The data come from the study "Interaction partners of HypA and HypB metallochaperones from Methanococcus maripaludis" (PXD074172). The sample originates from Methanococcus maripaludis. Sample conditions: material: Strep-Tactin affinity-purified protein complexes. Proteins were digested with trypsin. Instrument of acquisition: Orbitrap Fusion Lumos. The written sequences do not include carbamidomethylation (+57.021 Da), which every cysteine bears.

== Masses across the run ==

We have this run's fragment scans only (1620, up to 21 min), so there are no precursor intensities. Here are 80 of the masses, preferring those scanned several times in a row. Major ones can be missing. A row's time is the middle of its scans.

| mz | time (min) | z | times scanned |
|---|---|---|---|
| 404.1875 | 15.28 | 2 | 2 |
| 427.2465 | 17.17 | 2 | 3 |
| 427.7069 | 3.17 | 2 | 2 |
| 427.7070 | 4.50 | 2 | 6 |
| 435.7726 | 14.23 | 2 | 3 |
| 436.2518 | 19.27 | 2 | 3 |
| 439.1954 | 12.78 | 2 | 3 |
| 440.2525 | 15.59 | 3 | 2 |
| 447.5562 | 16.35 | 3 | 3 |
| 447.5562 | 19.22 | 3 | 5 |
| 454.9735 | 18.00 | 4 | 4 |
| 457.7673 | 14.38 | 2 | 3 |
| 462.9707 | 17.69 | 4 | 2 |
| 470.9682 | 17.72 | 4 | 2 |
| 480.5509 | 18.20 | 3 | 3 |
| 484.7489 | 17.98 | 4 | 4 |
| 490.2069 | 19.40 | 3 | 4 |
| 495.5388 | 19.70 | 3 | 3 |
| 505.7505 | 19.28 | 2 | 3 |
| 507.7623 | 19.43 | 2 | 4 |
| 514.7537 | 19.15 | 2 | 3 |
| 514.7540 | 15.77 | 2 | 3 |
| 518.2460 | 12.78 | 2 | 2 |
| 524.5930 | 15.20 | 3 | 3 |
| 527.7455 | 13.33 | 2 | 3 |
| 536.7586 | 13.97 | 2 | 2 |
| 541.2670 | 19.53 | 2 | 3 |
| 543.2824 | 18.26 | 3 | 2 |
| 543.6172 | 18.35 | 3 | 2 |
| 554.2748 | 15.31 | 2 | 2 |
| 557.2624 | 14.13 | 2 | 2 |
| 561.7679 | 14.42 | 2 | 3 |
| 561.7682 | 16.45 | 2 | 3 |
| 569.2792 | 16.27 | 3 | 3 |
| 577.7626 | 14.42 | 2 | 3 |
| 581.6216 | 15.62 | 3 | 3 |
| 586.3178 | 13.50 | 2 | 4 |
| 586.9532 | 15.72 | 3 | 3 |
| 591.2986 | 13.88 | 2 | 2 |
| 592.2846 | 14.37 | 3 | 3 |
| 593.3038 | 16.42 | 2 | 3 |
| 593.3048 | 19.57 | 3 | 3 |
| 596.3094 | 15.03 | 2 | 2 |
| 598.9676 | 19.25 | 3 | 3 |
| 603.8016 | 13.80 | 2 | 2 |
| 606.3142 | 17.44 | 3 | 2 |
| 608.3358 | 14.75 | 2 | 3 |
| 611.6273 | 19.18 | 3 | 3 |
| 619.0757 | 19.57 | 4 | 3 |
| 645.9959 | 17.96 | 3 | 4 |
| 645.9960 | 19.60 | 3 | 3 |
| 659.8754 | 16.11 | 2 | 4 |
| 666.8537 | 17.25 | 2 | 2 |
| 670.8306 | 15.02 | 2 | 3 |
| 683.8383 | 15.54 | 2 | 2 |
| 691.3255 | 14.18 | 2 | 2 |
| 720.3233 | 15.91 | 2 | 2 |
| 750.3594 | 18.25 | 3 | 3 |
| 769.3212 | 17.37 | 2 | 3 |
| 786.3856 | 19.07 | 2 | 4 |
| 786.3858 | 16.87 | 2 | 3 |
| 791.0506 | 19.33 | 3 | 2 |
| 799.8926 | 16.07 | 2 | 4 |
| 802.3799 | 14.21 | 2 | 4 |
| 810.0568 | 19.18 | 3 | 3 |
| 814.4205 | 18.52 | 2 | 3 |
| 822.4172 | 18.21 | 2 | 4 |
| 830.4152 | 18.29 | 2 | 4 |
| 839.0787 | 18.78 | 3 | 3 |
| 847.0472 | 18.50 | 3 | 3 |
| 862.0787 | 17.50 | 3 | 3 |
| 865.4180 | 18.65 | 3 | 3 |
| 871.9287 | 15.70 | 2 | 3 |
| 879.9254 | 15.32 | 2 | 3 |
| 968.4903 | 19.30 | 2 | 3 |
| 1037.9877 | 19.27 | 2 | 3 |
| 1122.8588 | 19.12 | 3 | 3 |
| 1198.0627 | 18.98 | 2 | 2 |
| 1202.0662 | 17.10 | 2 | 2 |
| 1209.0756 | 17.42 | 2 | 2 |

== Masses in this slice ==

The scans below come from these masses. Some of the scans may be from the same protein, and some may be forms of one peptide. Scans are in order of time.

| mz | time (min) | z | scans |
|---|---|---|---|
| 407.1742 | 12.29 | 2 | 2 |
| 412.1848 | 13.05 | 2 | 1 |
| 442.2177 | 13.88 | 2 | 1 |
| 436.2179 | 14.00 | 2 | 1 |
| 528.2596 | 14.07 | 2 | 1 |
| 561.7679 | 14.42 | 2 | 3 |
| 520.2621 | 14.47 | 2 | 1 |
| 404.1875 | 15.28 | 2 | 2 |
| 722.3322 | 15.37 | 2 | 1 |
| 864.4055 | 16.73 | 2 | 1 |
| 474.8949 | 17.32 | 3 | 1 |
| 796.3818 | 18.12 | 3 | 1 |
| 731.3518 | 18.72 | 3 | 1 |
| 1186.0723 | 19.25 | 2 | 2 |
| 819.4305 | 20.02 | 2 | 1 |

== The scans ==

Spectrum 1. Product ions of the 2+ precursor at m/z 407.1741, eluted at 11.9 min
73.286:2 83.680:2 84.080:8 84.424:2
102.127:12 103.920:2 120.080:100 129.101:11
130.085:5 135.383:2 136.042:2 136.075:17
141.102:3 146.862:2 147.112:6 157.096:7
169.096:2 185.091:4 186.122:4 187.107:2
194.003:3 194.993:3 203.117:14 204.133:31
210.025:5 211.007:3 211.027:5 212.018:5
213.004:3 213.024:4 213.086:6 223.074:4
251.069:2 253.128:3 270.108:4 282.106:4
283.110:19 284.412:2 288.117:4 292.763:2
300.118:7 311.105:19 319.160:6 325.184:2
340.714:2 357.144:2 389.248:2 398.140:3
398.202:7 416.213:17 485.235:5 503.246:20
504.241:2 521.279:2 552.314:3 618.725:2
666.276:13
Interpreted peaks: imm(F) = 120.080, y2 = 204.133, y5 = 503.246, a2 = 283.110, b2 = 311.105, y4 = 416.213, y6 = 666.276, y1-H2O = 129.101, imm(K-NH3) = 84.080, int. SPD = 300.118, int. SP-CO = 157.096, y4-H2O = 398.202, int. PD = 213.086, y3 = 319.160, y1 = 147.112, y1-NH3 = 130.085, y5-H2O = 485.235, int. SP = 185.091, int. PDG = 270.108, y2-H2O = 186.122, int. M(+31.99)S-CO = 223.074, int. SPD-H2O = 282.106, b3 = 398.140, int. M(+31.99)S = 251.069, y2-NH3 = 187.107
ID: FM(+31.99)SPDGK (0.90)
From: F420-non-reducing hydrogenase subunit alpha (vhuA, Q6LWL5)

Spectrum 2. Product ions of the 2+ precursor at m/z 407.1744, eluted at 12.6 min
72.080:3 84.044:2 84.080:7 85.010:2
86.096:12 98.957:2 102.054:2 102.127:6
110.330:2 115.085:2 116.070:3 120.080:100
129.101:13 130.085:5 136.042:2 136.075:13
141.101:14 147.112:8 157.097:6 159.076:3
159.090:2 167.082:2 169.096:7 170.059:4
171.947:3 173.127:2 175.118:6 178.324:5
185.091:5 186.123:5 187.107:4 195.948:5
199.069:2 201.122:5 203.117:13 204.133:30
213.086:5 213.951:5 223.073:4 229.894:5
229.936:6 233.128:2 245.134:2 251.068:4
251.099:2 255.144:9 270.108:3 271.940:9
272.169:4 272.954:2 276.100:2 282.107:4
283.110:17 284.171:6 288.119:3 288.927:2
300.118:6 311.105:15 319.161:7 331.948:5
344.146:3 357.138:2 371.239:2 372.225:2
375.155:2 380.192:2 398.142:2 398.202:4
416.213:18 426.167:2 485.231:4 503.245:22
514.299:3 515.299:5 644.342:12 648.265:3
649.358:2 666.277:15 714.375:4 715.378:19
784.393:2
The same precursor as scan 1. Recurring here: scan 1's b2, b3, y1, y2, y3, y4, y5 and y6.
Interpreted peaks: imm(F) = 120.080, y2 = 204.133, y5 = 503.245, y4 = 416.213, a2 = 283.110, b2 = 311.105, y6 = 666.277, y1-H2O = 129.101, y1 = 147.112, y3 = 319.161, imm(K-NH3) = 84.080, int. SPD = 300.118, int. SP-CO = 157.097, int. PD = 213.086, y1-NH3 = 130.085, y2-H2O = 186.123, int. SP = 185.091, y4-H2O = 398.202, int. M(+31.99)S-CO = 223.073, int. M(+31.99)S = 251.068, int. SPD-H2O = 282.107, y5-H2O = 485.231, y2-NH3 = 187.107, y6-H2O = 648.265, int. PDG = 270.108, int. SPDG = 357.138, int. SP-H2O = 167.082, b3 = 398.142
ID: FM(+31.99)SPDGK (0.90)
From: F420-non-reducing hydrogenase subunit alpha (vhuA, Q6LWL5)

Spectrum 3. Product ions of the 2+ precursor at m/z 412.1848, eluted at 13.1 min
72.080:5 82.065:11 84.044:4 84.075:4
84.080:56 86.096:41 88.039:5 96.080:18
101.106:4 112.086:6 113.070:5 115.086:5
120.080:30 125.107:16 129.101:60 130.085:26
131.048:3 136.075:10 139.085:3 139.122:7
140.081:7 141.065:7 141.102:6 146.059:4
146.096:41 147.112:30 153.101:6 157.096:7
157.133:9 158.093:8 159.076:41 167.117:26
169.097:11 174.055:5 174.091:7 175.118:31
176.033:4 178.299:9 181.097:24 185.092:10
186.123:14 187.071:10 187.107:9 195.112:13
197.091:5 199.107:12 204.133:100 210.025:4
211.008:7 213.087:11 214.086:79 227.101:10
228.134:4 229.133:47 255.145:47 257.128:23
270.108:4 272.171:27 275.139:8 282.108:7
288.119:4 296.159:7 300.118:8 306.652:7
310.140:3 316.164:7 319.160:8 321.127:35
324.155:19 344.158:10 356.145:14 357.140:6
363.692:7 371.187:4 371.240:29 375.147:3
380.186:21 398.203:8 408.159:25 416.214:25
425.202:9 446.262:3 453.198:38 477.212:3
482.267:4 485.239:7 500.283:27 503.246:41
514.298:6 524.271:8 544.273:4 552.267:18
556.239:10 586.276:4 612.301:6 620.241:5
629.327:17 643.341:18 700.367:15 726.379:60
Relative to scan 2, this peptide measures about 10.02 Da heavier. The peaks in common include that scan's y1, y2, y3, y4 and y5. Moved by the same mass: that scan's b2 to 321.127, b3 to 408.159.
Interpreted peaks: y2 = 204.133, y1-H2O = 129.101, imm(K-NH3) = 84.080, a1 = 146.096, y5 = 503.246, b2 = 321.127, imm(F) = 120.080, y1 = 147.112, y1-NH3 = 130.085, y4 = 416.214, b3 = 408.159, b2-CH4SO = 257.128, precursor-CH4SO++ = 380.186, y2-H2O = 186.123, b5-CH4SO = 556.239, b3-CH4SO = 344.158, y2-NH3 = 187.107, y3 = 319.160, int. SPD = 300.118, y4-H2O = 398.203, int. SPD-H2O = 282.108, y5-H2O = 485.239, b1 = 174.091, int. SPDG = 357.140, imm(D) = 88.039, b5 = 620.241, imm(K) = 101.106, int. PDG = 270.108
ID: (+26.02)-FM(+15.99)SPDGK (0.90)
From: F420-non-reducing hydrogenase subunit alpha (vhuA, Q6LWL5)

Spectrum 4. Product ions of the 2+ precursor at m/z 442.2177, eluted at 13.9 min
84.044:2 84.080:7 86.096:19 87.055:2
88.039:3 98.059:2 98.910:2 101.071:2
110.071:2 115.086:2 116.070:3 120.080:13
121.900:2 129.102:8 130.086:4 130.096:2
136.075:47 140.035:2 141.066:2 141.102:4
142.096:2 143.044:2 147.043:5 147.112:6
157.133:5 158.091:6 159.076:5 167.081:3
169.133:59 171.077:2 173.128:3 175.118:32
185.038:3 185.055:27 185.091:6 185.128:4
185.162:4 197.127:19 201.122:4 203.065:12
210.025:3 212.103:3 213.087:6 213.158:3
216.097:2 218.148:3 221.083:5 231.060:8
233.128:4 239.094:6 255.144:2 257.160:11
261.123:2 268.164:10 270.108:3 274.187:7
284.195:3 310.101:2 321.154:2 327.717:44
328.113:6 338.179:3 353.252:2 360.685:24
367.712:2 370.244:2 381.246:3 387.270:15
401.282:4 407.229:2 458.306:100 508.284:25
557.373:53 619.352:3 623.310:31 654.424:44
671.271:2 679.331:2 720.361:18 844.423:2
Interpreted peaks: imm(Y) = 136.075, y1 = 175.118, y5 = 623.310, y4 = 508.284, y6++ = 360.685, imm(L/I) = 86.096, y6 = 720.361, y1-NH3 = 158.091, a2 = 233.128, int. PDG = 270.108, y2 = 338.179, imm(D) = 88.039, b2 = 261.123, y2-NH3 = 321.154
ID: YPDGLYR (0.98)
From: F420-non-reducing hydrogenase subunit alpha (vhuA, Q6LWL5)

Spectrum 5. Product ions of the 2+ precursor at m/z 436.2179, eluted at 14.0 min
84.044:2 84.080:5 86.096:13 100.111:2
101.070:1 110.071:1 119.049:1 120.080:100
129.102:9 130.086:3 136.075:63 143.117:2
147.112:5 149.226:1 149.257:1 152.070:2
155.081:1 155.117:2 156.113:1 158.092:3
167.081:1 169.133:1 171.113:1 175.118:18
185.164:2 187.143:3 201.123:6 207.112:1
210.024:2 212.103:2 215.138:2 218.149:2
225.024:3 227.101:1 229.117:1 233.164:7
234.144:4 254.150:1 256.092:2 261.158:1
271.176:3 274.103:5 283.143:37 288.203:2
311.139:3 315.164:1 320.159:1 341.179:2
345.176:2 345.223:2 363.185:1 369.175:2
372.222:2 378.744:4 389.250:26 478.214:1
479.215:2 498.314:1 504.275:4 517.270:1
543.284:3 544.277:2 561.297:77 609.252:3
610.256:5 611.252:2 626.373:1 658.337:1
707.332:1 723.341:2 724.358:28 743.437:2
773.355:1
Interpreted peaks: imm(F) = 120.080, y5 = 561.297, imm(Y) = 136.075, a2 = 283.143, y6 = 724.358, y3 = 389.250, y1 = 175.118, imm(L/I) = 86.096, int. GDT = 274.103, y4 = 504.275, y2-NH3 = 271.176, y1-NH3 = 158.092, int. TL-CO = 187.143, b2 = 311.139, y5-H2O = 543.284, y2 = 288.203, y3-NH3 = 372.222, int. TL = 215.138, int. GDT-H2O = 256.092, y6-NH3 = 707.332
ID: FYGDTLR (0.99)
From: F420-non-reducing hydrogenase subunit alpha (vhuA, Q6LWL5)

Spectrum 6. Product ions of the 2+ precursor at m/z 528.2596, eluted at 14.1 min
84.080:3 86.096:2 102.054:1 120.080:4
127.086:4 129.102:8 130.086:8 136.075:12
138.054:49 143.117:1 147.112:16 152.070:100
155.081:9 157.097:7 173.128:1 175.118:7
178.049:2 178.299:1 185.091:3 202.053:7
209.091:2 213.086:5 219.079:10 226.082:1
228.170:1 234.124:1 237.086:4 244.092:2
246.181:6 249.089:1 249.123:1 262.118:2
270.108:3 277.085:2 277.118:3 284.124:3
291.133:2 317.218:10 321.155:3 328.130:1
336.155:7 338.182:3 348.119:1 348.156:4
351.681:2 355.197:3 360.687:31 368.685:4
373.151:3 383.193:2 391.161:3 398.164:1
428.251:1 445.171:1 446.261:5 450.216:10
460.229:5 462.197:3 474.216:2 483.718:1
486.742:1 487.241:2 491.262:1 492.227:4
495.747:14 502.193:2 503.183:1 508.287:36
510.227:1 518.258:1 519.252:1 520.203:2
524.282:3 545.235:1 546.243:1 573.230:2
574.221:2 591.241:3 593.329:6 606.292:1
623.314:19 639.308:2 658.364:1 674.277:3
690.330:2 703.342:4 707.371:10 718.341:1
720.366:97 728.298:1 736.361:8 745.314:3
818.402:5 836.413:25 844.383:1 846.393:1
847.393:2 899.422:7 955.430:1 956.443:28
Interpreted peaks: nothing assigned
ID: no confident match

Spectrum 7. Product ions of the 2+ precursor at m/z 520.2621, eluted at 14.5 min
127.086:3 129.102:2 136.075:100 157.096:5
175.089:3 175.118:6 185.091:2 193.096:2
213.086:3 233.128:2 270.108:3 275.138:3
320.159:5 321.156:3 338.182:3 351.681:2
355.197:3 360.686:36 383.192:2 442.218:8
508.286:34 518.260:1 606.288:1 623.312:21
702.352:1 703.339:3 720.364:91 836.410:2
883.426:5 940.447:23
Relative to scan 4, the neutral mass is about 156.09 Da heavier. Shared peaks include scan 4's y1, y2, y4, y5, y6 and y6++.
Interpreted peaks: imm(Y) = 136.075, y6 = 720.364, y6++ = 360.686, y4 = 508.286, y8 = 940.447, y5 = 623.312, y7++ = 442.218, y1 = 175.118, b2 = 157.096, y7 = 883.426, b3 = 320.159, y6-NH3 = 703.339, int. PD = 213.086, y2-NH3 = 321.156, y2 = 338.182, int. PDG = 270.108, int. PDGL = 383.192, y6-H2O++ = 351.681, int. PD-CO = 185.091, a2 = 129.102, y5-NH3 = 606.288
ID: VGYPDGLYR (0.99)
From: F420-non-reducing hydrogenase subunit alpha (vhuA, Q6LWL5)

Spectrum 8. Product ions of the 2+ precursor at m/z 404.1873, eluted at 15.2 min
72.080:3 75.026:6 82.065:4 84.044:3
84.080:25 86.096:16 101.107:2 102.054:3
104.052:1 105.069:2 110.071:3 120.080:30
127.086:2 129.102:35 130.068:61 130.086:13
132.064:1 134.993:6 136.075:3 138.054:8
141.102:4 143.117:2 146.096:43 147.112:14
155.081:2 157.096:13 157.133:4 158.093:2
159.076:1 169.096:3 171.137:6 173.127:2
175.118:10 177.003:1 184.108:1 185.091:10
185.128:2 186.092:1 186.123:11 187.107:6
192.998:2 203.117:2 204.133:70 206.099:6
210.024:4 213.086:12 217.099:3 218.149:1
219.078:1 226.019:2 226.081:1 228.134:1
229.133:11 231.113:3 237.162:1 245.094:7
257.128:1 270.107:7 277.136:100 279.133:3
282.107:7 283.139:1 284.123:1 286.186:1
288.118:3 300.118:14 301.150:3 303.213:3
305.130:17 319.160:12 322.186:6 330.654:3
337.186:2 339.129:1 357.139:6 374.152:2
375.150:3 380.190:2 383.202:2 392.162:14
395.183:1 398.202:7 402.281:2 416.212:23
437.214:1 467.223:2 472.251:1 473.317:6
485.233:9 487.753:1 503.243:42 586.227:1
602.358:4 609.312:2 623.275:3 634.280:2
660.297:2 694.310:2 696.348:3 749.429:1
Compared with scan 3, the neutral mass is about 16.00 Da lighter. The peaks in common include scan 3's y1, y2, y3, y4 and y5. Shifted by that mass: scan 3's b2 to 305.130, b3 to 392.162.
Interpreted peaks: a2 = 277.136, y2 = 204.133, a1 = 146.096, y5 = 503.243, y1-H2O = 129.102, imm(F) = 120.080, imm(K-NH3) = 84.080, y4 = 416.212, b2 = 305.130, b3 = 392.162, int. SPD = 300.118, y1 = 147.112, int. SP-CO = 157.096, y1-NH3 = 130.086, int. PD = 213.086, y3 = 319.160, y2-H2O = 186.123, int. SP = 185.091, y5-H2O = 485.233, int. SPD-H2O = 282.107, int. PDG = 270.107, y4-H2O = 398.202, y2-NH3 = 187.107, int. SPDG = 357.139, y3-H2O = 301.150, y6 = 634.280, imm(K) = 101.107, b3-H2O = 374.152, int. MS = 219.078, precursor-H2O++ = 395.183, int. SP 13C = 186.092, b5-H2O = 586.227, imm(M) = 104.052
ID: (+26.02)-FMSPDGK (0.65); or something unlisted (0.35)
From: F420-non-reducing hydrogenase subunit alpha (vhuA, Q6LWL5), if the peptide is right

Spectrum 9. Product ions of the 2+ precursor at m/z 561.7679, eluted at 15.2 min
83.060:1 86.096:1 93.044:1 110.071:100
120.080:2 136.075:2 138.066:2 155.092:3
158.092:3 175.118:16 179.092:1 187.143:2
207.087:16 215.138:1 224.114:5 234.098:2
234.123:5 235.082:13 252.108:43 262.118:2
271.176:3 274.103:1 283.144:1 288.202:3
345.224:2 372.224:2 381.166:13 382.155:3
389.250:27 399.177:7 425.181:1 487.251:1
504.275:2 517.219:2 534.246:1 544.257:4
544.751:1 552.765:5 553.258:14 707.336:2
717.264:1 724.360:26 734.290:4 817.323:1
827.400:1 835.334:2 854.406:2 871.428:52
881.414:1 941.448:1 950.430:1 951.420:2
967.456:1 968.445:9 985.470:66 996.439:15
Against scan 5, this peptide measures about 251.10 Da heavier. Recurring here: scan 5's y1, y2, y3, y4 and y6.
Interpreted peaks: imm(H) = 110.071, y8 = 985.470, y7 = 871.428, b2 = 252.108, y3 = 389.250, y6 = 724.360, y1 = 175.118, precursor-NH3++ = 553.258, b3-H2O = 381.166, b2-NH3 = 235.082, y8-NH3 = 968.445, b3 = 399.177, int. NF-CO = 234.123, a2 = 224.114, precursor-H2O++ = 552.765, b6 = 734.290, y2 = 288.202, y1-NH3 = 158.092, y2-NH3 = 271.176, imm(Y) = 136.075, int. NF = 262.118, y7-NH3 = 854.406, int. TL-CO = 187.143, y4 = 504.275, y6-NH3 = 707.336, b7 = 835.334, y3-NH3 = 372.224, b2-H2O = 234.098, imm(F) = 120.080, int. GDT = 274.103, y8-H2O = 967.456, int. TL = 215.138, imm(L/I) = 86.096, int. NFY = 425.181, y4-NH3 = 487.251, b7-H2O = 817.323, b6-NH3 = 717.264
ID: HNFYGDTLR (0.99)
From: F420-non-reducing hydrogenase subunit alpha (vhuA, Q6LWL5)

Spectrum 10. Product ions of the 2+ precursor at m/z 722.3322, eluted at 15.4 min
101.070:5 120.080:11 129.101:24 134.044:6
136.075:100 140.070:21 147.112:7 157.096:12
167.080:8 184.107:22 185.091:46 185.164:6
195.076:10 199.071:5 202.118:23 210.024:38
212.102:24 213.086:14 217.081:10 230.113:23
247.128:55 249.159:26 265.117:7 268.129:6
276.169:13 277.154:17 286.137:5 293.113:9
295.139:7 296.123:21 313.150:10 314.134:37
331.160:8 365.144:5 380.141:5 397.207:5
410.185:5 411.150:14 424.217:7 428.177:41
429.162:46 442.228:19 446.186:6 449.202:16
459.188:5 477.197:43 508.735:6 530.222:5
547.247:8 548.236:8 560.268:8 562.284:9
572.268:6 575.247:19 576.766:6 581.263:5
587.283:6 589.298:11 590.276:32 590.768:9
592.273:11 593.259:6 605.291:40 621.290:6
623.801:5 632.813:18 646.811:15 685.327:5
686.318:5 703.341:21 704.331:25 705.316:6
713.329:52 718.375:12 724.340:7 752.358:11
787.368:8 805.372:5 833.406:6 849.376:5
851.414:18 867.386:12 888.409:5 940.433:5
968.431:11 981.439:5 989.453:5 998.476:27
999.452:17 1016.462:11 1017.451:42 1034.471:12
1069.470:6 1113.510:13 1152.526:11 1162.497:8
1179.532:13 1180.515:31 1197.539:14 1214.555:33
Interpreted peaks: imm(Y) = 136.075, y2 = 247.128, precursor-H2O++ = 713.329, b4-NH3 = 429.162, int. PS = 185.091, int. PSEY = 477.197, b9-NH3 = 1017.451, b4-H2O = 428.177, b3-NH3 = 314.134, y10 = 1214.555, b10-H2O++ = 590.276, b10-NH3 = 1180.515, y8 = 998.476, int. YL-CO = 249.159, b6-NH3 = 704.331, b2-H2O = 212.102, b2 = 230.113, a2 = 202.118, b6-H2O = 703.341, int. KPSE = 442.228, b5-H2O = 575.247, y7 = 851.414, int. YL = 277.154, b11-H2O++ = 646.811, b2-NH3 = 213.086, b10 = 1197.539, y9 = 1113.510, b10-H2O = 1179.532, int. FK = 276.169, b9 = 1034.471, int. PS-CO = 157.096, imm(F) = 120.080, b9-H2O = 1016.462, int. TD = 217.081, b3-H2O = 313.150, int. EY = 293.113, b10-NH3++ = 590.768, int. PS-H2O = 167.080, b3 = 331.160, int. EY-CO = 265.117, y1 = 134.044, y6-H2O = 705.316, b4 = 446.186, b5 = 593.259, b9-H2O++ = 508.735, y7-H2O = 833.406, y3 = 410.185, int. TD-H2O = 199.071, b8-NH3 = 888.409, a1 = 101.070, y8-NH3 = 981.439, int. SEY = 380.141
ID: QTTDFKPSEYLD (0.99)
From: F420-non-reducing hydrogenase subunit alpha (vhuA, Q6LWL5)

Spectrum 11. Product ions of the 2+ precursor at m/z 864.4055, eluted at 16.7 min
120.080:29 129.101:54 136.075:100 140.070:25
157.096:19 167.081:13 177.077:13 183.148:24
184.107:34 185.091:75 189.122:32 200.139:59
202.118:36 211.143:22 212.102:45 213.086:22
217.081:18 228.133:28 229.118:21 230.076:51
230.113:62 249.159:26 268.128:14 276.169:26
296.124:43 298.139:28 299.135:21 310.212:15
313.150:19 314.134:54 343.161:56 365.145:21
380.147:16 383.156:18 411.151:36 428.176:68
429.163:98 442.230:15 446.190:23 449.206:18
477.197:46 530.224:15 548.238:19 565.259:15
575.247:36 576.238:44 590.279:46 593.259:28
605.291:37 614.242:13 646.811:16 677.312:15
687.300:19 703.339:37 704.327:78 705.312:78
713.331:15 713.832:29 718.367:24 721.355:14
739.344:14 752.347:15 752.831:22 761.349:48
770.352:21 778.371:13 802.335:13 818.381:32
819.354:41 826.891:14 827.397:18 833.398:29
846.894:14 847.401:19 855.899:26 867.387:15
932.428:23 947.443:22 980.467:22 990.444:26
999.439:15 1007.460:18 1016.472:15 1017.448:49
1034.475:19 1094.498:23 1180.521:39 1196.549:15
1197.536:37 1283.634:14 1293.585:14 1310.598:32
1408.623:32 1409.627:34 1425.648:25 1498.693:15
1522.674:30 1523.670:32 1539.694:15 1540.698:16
Against scan 10, this peptide measures about 284.15 Da heavier. Shared peaks include scan 10's b2, b4, b5, b9 and b10. Moved by the same mass: that scan's y10 to 1498.693 (y13 here).
Interpreted peaks: imm(Y) = 136.075, b4-NH3 = 429.163, b6-NH3 = 704.327, int. PS = 185.091, b4-H2O = 428.176, b2 = 230.113, int. NI-CO = 200.139, int. LDN = 343.161, b3-NH3 = 314.134, int. DN = 230.076, b9-NH3 = 1017.448, b13-H2O++ = 761.349, int. PSEY = 477.197, b10-H2O++ = 590.279, b2-H2O = 212.102, b5-NH3 = 576.238, b10-NH3 = 1180.521, b6-H2O = 703.339, b10 = 1197.536, b5-H2O = 575.247, a2 = 202.118, b12-NH3 13C = 1409.627, b13-NH3 13C = 1523.670, b14-NH3++ = 818.381, b12-NH3 = 1408.623, y2 = 189.122, b13-NH3 = 1522.674, imm(F) = 120.080, int. NI = 228.133, b5 = 593.259, precursor-NH3++ = 855.899, int. FK = 276.169, y9-NH3 = 990.444, b12 = 1425.648, b4 = 446.190, b2-NH3 = 213.086, b13++ = 770.352, int. LD = 229.118, b9 = 1034.475, b3-H2O = 313.150, int. PS-CO = 157.096, b14++ 13C = 827.397, y9 = 1007.460, int. TD = 217.081, b13 13C = 1540.698, b11-H2O++ = 646.811, int. SEY = 380.147, b9-H2O = 1016.472, y6-NH3 = 677.312, b12++ = 713.331, b13 = 1539.694, y13 = 1498.693, a5 = 565.259, int. KPSE = 442.230, b6 = 721.355, b14++ = 826.891, b11-NH3 = 1293.585, int. PS-H2O = 167.081
ID: QTTDFKPSEYLDNIG (0.99)
From: F420-non-reducing hydrogenase subunit alpha (vhuA, Q6LWL5)

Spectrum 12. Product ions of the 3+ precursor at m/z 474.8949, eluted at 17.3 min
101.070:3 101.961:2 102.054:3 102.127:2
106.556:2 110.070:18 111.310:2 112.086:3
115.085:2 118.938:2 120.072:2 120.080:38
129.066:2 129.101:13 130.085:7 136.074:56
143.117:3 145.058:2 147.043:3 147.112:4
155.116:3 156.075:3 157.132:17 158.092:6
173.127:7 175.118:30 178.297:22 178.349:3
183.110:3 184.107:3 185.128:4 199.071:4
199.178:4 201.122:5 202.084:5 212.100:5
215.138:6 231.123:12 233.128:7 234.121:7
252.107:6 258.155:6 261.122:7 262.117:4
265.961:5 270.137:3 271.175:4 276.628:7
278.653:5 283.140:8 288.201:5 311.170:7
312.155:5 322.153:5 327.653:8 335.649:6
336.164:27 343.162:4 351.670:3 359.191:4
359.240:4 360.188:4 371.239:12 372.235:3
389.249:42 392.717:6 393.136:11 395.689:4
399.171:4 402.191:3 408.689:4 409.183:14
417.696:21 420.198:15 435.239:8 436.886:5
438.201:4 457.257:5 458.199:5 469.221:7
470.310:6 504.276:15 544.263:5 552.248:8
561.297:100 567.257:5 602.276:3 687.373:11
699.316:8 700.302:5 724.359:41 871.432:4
Against scan 9, this peptide measures about 300.14 Da heavier. Shared peaks include that scan's y1, y2, y3, y4, y6 and y7. Moved by the same mass: that scan's b2 to 552.248 (b5 here), b3 to 699.316 (b6 here).
Interpreted peaks: y5 = 561.297, imm(Y) = 136.074, y3 = 389.249, y6 = 724.359, imm(F) = 120.080, y1 = 175.118, imm(H) = 110.070, y4 = 504.276, b4-H2O = 420.198, y3-H2O = 371.239, b5 = 552.248, b6 = 699.316, b3-H2O = 283.140, b5++ = 276.628, int. NF-CO = 234.121, precursor-NH3+++ = 469.221, int. HN = 252.107, int. TL = 215.138, y1-NH3 = 158.092, y2 = 288.201, y5-NH3 = 544.263, int. NF = 262.117, y7 = 871.432, b4 = 438.201, y2-NH3 = 271.175, imm(R-NH3) = 112.086, a2 = 145.058
ID: DGKHNFYGDTLR (0.99)
From: F420-non-reducing hydrogenase subunit alpha (vhuA, Q6LWL5)

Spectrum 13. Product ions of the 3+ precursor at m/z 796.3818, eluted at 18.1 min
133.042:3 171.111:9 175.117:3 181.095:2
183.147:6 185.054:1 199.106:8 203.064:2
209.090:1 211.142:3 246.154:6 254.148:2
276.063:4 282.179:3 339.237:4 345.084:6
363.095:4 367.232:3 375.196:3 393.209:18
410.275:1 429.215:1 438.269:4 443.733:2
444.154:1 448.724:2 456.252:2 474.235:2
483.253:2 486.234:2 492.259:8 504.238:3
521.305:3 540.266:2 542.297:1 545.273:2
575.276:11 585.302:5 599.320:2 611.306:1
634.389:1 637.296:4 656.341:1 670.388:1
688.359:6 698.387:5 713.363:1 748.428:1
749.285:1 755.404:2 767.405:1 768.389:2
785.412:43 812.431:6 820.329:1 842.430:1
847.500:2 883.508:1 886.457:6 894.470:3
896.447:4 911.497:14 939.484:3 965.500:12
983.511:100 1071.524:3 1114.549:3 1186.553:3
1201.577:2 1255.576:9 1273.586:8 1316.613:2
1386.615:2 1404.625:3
Interpreted peaks: y9 = 983.511, y7 = 785.412, y7++ = 393.209, b9 = 911.497, y9-H2O = 965.500, y5 = 575.276, b12-H2O = 1255.576, int. PT-CO = 171.111, y9++ = 492.259, b12 = 1273.586, int. PT = 199.106, int. CDS-H2O = 345.084, b8 = 812.431, y6 = 688.359, y2 = 246.154, y8 = 886.457, int. PL-CO = 183.147, b7 = 698.387, b6 = 585.302, int. CDS = 363.095, int. CD = 276.063, a4 = 339.237, b5 = 438.269, y10 = 1114.549, b9-NH3 = 894.470, b13 = 1404.625, y4 = 504.238, b10 = 1071.524, y3 = 375.196, b11 = 1186.553, y1 = 175.117, int. PL = 211.142, b6-CH4SO = 521.305, imm(C(cam)) = 133.042, b4 = 367.232, int. PLA = 282.179, y9-H2O++ = 483.253, y11 = 1201.577, y7-NH3 = 768.389, b9-CH4SO = 847.500, b13-H2O = 1386.615, b3 = 254.148, int. DS = 203.064, int. PLAEE = 540.266, y12 = 1316.613, int. M(+15.99)LNV = 474.235, int. PT-H2O = 181.095, y8++ = 443.733, b7-CH4SO = 634.389, y7-H2O = 767.405, int. PLAM(+15.99) = 429.215, int. PLAM(+15.99)L = 542.297, int. PLAM(+15.99)LN = 656.341, b8-CH4SO = 748.428, a7 = 670.388, a5 = 410.275, a9 = 883.508, int. DS-H2O = 185.054
ID: VGPLAM(+15.99)LNVCDSMPTPLAEEAR (0.99)
From: F420-non-reducing hydrogenase subunit alpha (vhuA, Q6LWL5)

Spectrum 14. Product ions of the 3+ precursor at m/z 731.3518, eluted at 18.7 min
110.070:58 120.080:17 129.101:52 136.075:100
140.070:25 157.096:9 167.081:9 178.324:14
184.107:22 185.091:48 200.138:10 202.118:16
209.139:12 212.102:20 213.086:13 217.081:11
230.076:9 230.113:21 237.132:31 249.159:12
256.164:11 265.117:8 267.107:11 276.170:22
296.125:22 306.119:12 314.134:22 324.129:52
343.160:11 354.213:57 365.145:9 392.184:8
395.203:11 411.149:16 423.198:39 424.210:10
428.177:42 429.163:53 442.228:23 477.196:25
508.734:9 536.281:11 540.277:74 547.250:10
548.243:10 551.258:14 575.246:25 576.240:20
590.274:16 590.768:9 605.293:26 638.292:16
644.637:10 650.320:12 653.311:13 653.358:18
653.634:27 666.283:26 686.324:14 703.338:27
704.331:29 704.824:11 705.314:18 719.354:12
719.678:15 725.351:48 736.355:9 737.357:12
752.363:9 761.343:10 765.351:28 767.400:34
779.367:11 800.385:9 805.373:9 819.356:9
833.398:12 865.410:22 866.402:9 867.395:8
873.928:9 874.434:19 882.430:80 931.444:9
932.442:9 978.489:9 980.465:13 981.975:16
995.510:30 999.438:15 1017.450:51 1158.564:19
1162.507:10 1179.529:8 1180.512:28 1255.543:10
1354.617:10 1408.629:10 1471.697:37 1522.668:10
Against scan 11, the neutral mass is about 464.24 Da heavier. Shared peaks include that scan's b2. Moved by the same mass: that scan's y2 to 653.358 (y6 here), y9 to 1471.697 (y13 here).
Interpreted peaks: imm(Y) = 136.075, y8 = 882.430, y5 = 540.277, imm(H) = 110.070, y3 = 354.213, b4-NH3 = 429.163, int. GEH = 324.129, b9-NH3 = 1017.450, int. PS = 185.091, precursor-H2O+++ = 725.351, b4-H2O = 428.177, int. GEHV = 423.198, y13 = 1471.697, y7 = 767.400, int. HV = 237.132, y9 = 995.510, b6-NH3 = 704.331, b10-NH3 = 1180.512, b6-H2O = 703.338, int. PSEY = 477.196, b5-H2O = 575.246, int. KPSE = 442.228, int. FK = 276.170, y8-NH3 = 865.410, b3-NH3 = 314.134, b2 = 230.113, b2-H2O = 212.102, b5-NH3 = 576.240, y10 = 1158.564, y6 = 653.358, imm(F) = 120.080, y17++ = 981.975, b10-H2O++ = 590.274, a2 = 202.118, b2-NH3 = 213.086, int. GEH-H2O = 306.119, int. HV-CO = 209.139, int. TD = 217.081, b12-NH3++ = 704.824, int. LDN = 343.160, int. EH = 267.107, b13-NH3 = 1522.668, b13-H2O++ = 761.343, b12-NH3 = 1408.629, int. PS-CO = 157.096, b10-NH3++ = 590.768, y15++ = 873.928, b9-H2O++ = 508.734, y13++ = 736.355, y9-NH3 = 978.489, int. DN = 230.076, int. PS-H2O = 167.081, y16++ = 931.444, b7-H2O = 800.385, b10-H2O = 1179.529
ID: QTTDFKPSEYLDNIGEHVV (0.99)
From: F420-non-reducing hydrogenase subunit alpha (vhuA, Q6LWL5)

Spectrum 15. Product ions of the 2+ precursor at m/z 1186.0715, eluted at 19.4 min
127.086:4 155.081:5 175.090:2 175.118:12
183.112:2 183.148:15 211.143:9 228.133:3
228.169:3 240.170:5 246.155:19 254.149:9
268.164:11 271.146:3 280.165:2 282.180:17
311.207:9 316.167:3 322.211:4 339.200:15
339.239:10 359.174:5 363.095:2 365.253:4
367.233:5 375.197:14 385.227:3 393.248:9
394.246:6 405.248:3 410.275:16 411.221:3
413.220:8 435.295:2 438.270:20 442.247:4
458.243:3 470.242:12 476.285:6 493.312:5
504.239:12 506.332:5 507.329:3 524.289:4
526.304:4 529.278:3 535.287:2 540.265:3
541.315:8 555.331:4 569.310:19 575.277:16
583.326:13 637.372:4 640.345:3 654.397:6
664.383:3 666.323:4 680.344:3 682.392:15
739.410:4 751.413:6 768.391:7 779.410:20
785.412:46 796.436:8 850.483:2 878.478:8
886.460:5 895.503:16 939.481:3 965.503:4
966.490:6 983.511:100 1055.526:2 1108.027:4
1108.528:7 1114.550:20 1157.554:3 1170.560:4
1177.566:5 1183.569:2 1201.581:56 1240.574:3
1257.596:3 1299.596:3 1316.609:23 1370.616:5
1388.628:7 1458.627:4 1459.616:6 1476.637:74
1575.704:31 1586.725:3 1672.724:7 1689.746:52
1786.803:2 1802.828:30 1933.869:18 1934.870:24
Against scan 13, the neutral mass is about 16.00 Da lighter. Recurring here: that scan's y4, y5, y7, y8, y9, y10, y11 and y12. Shifted by that mass: scan 13's b6 to 569.310, b7 to 682.392, b8 to 796.436, b9 to 895.503, b10 to 1055.526.
Interpreted peaks: y9 = 983.511, y13 = 1476.637, y11 = 1201.581, y15 = 1689.746, y7 = 785.412, y14 = 1575.704, y16 = 1802.828, y17 13C = 1934.870, y12 = 1316.609, y10 = 1114.550, b8-NH3 = 779.410, b5 = 438.270, y2 = 246.155, b6 = 569.310, y17 = 1933.869, int. PLA = 282.180, y5 = 575.277, a5 = 410.275, b9 = 895.503, b7 = 682.392, int. GPLA = 339.200, int. PL-CO = 183.148, y3 = 375.197, y4 = 504.239, y1 = 175.118, int. GPL = 268.164, a4 = 339.239, b3 = 254.149, int. PL = 211.143, a6 = 541.315, b8 = 796.436, b9-NH3 = 878.478, int. PLAM = 413.220, y20++ 13C = 1108.528, y7-NH3 = 768.391, y15-NH3 = 1672.724, b13 = 1388.628, y13-NH3 = 1459.616, a7 = 654.397, y9-NH3 = 966.490, b4 = 367.233, int. MLN = 359.174, precursor-NH3++ = 1177.566, y8 = 886.460, b13-H2O = 1370.616, int. GP = 155.081, y20++ = 1108.027, y9-H2O = 965.503, y13-H2O = 1458.627, b11 = 1170.560, int. GP-CO = 127.086, int. PLAML = 526.304, int. PLAEE = 540.265, int. LAM = 316.167, int. PLAMLN = 640.345, b15 = 1586.725, b7-H2O = 664.383, b12 = 1257.596, int. MLNV = 458.243, int. LN = 228.133, int. PLAE = 411.221, b12-NH3 = 1240.574, int. CDS = 363.095, b10 = 1055.526, y11-H2O = 1183.569
ID: VGPLAMLNVCDSMPTPLAEEAR (0.99)
From: F420-non-reducing hydrogenase subunit alpha (vhuA, Q6LWL5)

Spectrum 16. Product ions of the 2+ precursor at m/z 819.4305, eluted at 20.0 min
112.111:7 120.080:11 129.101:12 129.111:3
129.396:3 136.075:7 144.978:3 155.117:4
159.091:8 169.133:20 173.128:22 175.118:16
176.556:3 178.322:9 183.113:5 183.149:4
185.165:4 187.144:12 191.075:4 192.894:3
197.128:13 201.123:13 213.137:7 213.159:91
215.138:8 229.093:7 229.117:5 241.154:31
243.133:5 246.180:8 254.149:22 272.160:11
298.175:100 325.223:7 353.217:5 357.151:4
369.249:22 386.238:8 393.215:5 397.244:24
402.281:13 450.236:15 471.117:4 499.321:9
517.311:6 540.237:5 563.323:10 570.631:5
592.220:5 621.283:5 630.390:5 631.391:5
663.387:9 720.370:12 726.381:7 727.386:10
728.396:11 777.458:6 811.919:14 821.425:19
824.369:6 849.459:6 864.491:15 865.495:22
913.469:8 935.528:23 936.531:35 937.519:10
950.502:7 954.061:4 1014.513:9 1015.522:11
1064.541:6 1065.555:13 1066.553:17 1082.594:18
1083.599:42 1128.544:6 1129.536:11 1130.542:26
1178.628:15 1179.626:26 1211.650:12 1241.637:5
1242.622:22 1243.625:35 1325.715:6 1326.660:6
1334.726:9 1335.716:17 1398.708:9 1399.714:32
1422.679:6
Interpreted peaks: b3 = 298.175, a2 = 213.159, b2 = 241.154, b4 = 397.244, a4 = 369.249, y4 = 450.236, y1-H2O = 129.101, y5 = 563.323, y5-CH4SO = 499.321, y4-CH4SO = 386.238, imm(W) = 159.091, y2 = 246.180, y6 = 726.381, imm(Y) = 136.075, y9-CH4SO = 1064.541, y9 = 1128.544, y3 = 393.215
ID: (+26.02)-TLGVIDTWYLGM(+15.99)VK (0.85); or something unlisted (0.15)
From: F420-non-reducing hydrogenase subunit alpha (vhuA, Q6LWL5)

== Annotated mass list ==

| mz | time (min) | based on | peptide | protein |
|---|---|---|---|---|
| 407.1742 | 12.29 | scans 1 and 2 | FM(+31.99)SPDGK | vhuA |
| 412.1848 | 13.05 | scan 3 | (+26.02)-FM(+15.99)SPDGK | vhuA |
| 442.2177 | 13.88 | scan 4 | YPDGLYR | vhuA |
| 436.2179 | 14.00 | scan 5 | FYGDTLR | vhuA |
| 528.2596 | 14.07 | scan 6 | no label | - |
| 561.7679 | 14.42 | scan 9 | HNFYGDTLR | vhuA |
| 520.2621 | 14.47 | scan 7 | VGYPDGLYR | vhuA |
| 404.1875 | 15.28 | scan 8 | (+26.02)-FMSPDGK (uncertain) | vhuA, if the peptide is right |
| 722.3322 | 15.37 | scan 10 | QTTDFKPSEYLD | vhuA |
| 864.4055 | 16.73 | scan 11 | QTTDFKPSEYLDNIG | vhuA |
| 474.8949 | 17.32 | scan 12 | DGKHNFYGDTLR | vhuA |
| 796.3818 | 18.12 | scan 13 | VGPLAM(+15.99)LNVCDSMPTPLAEEAR | vhuA |
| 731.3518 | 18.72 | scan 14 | QTTDFKPSEYLDNIGEHVV | vhuA |
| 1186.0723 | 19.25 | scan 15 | VGPLAMLNVCDSMPTPLAEEAR | vhuA |
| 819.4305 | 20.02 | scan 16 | (+26.02)-TLGVIDTWYLGM(+15.99)VK | vhuA |

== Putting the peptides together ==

- Scans 1, 2, 3, 4, 5, 7, 9, 10, 11, 12, 13, 14, 15 and 16: 11 peptides of F420-non-reducing hydrogenase subunit alpha (vhuA, Q6LWL5). These scans cover residues 215-266 and 279-309 of its 418 residues. Scan 8 may belong here too.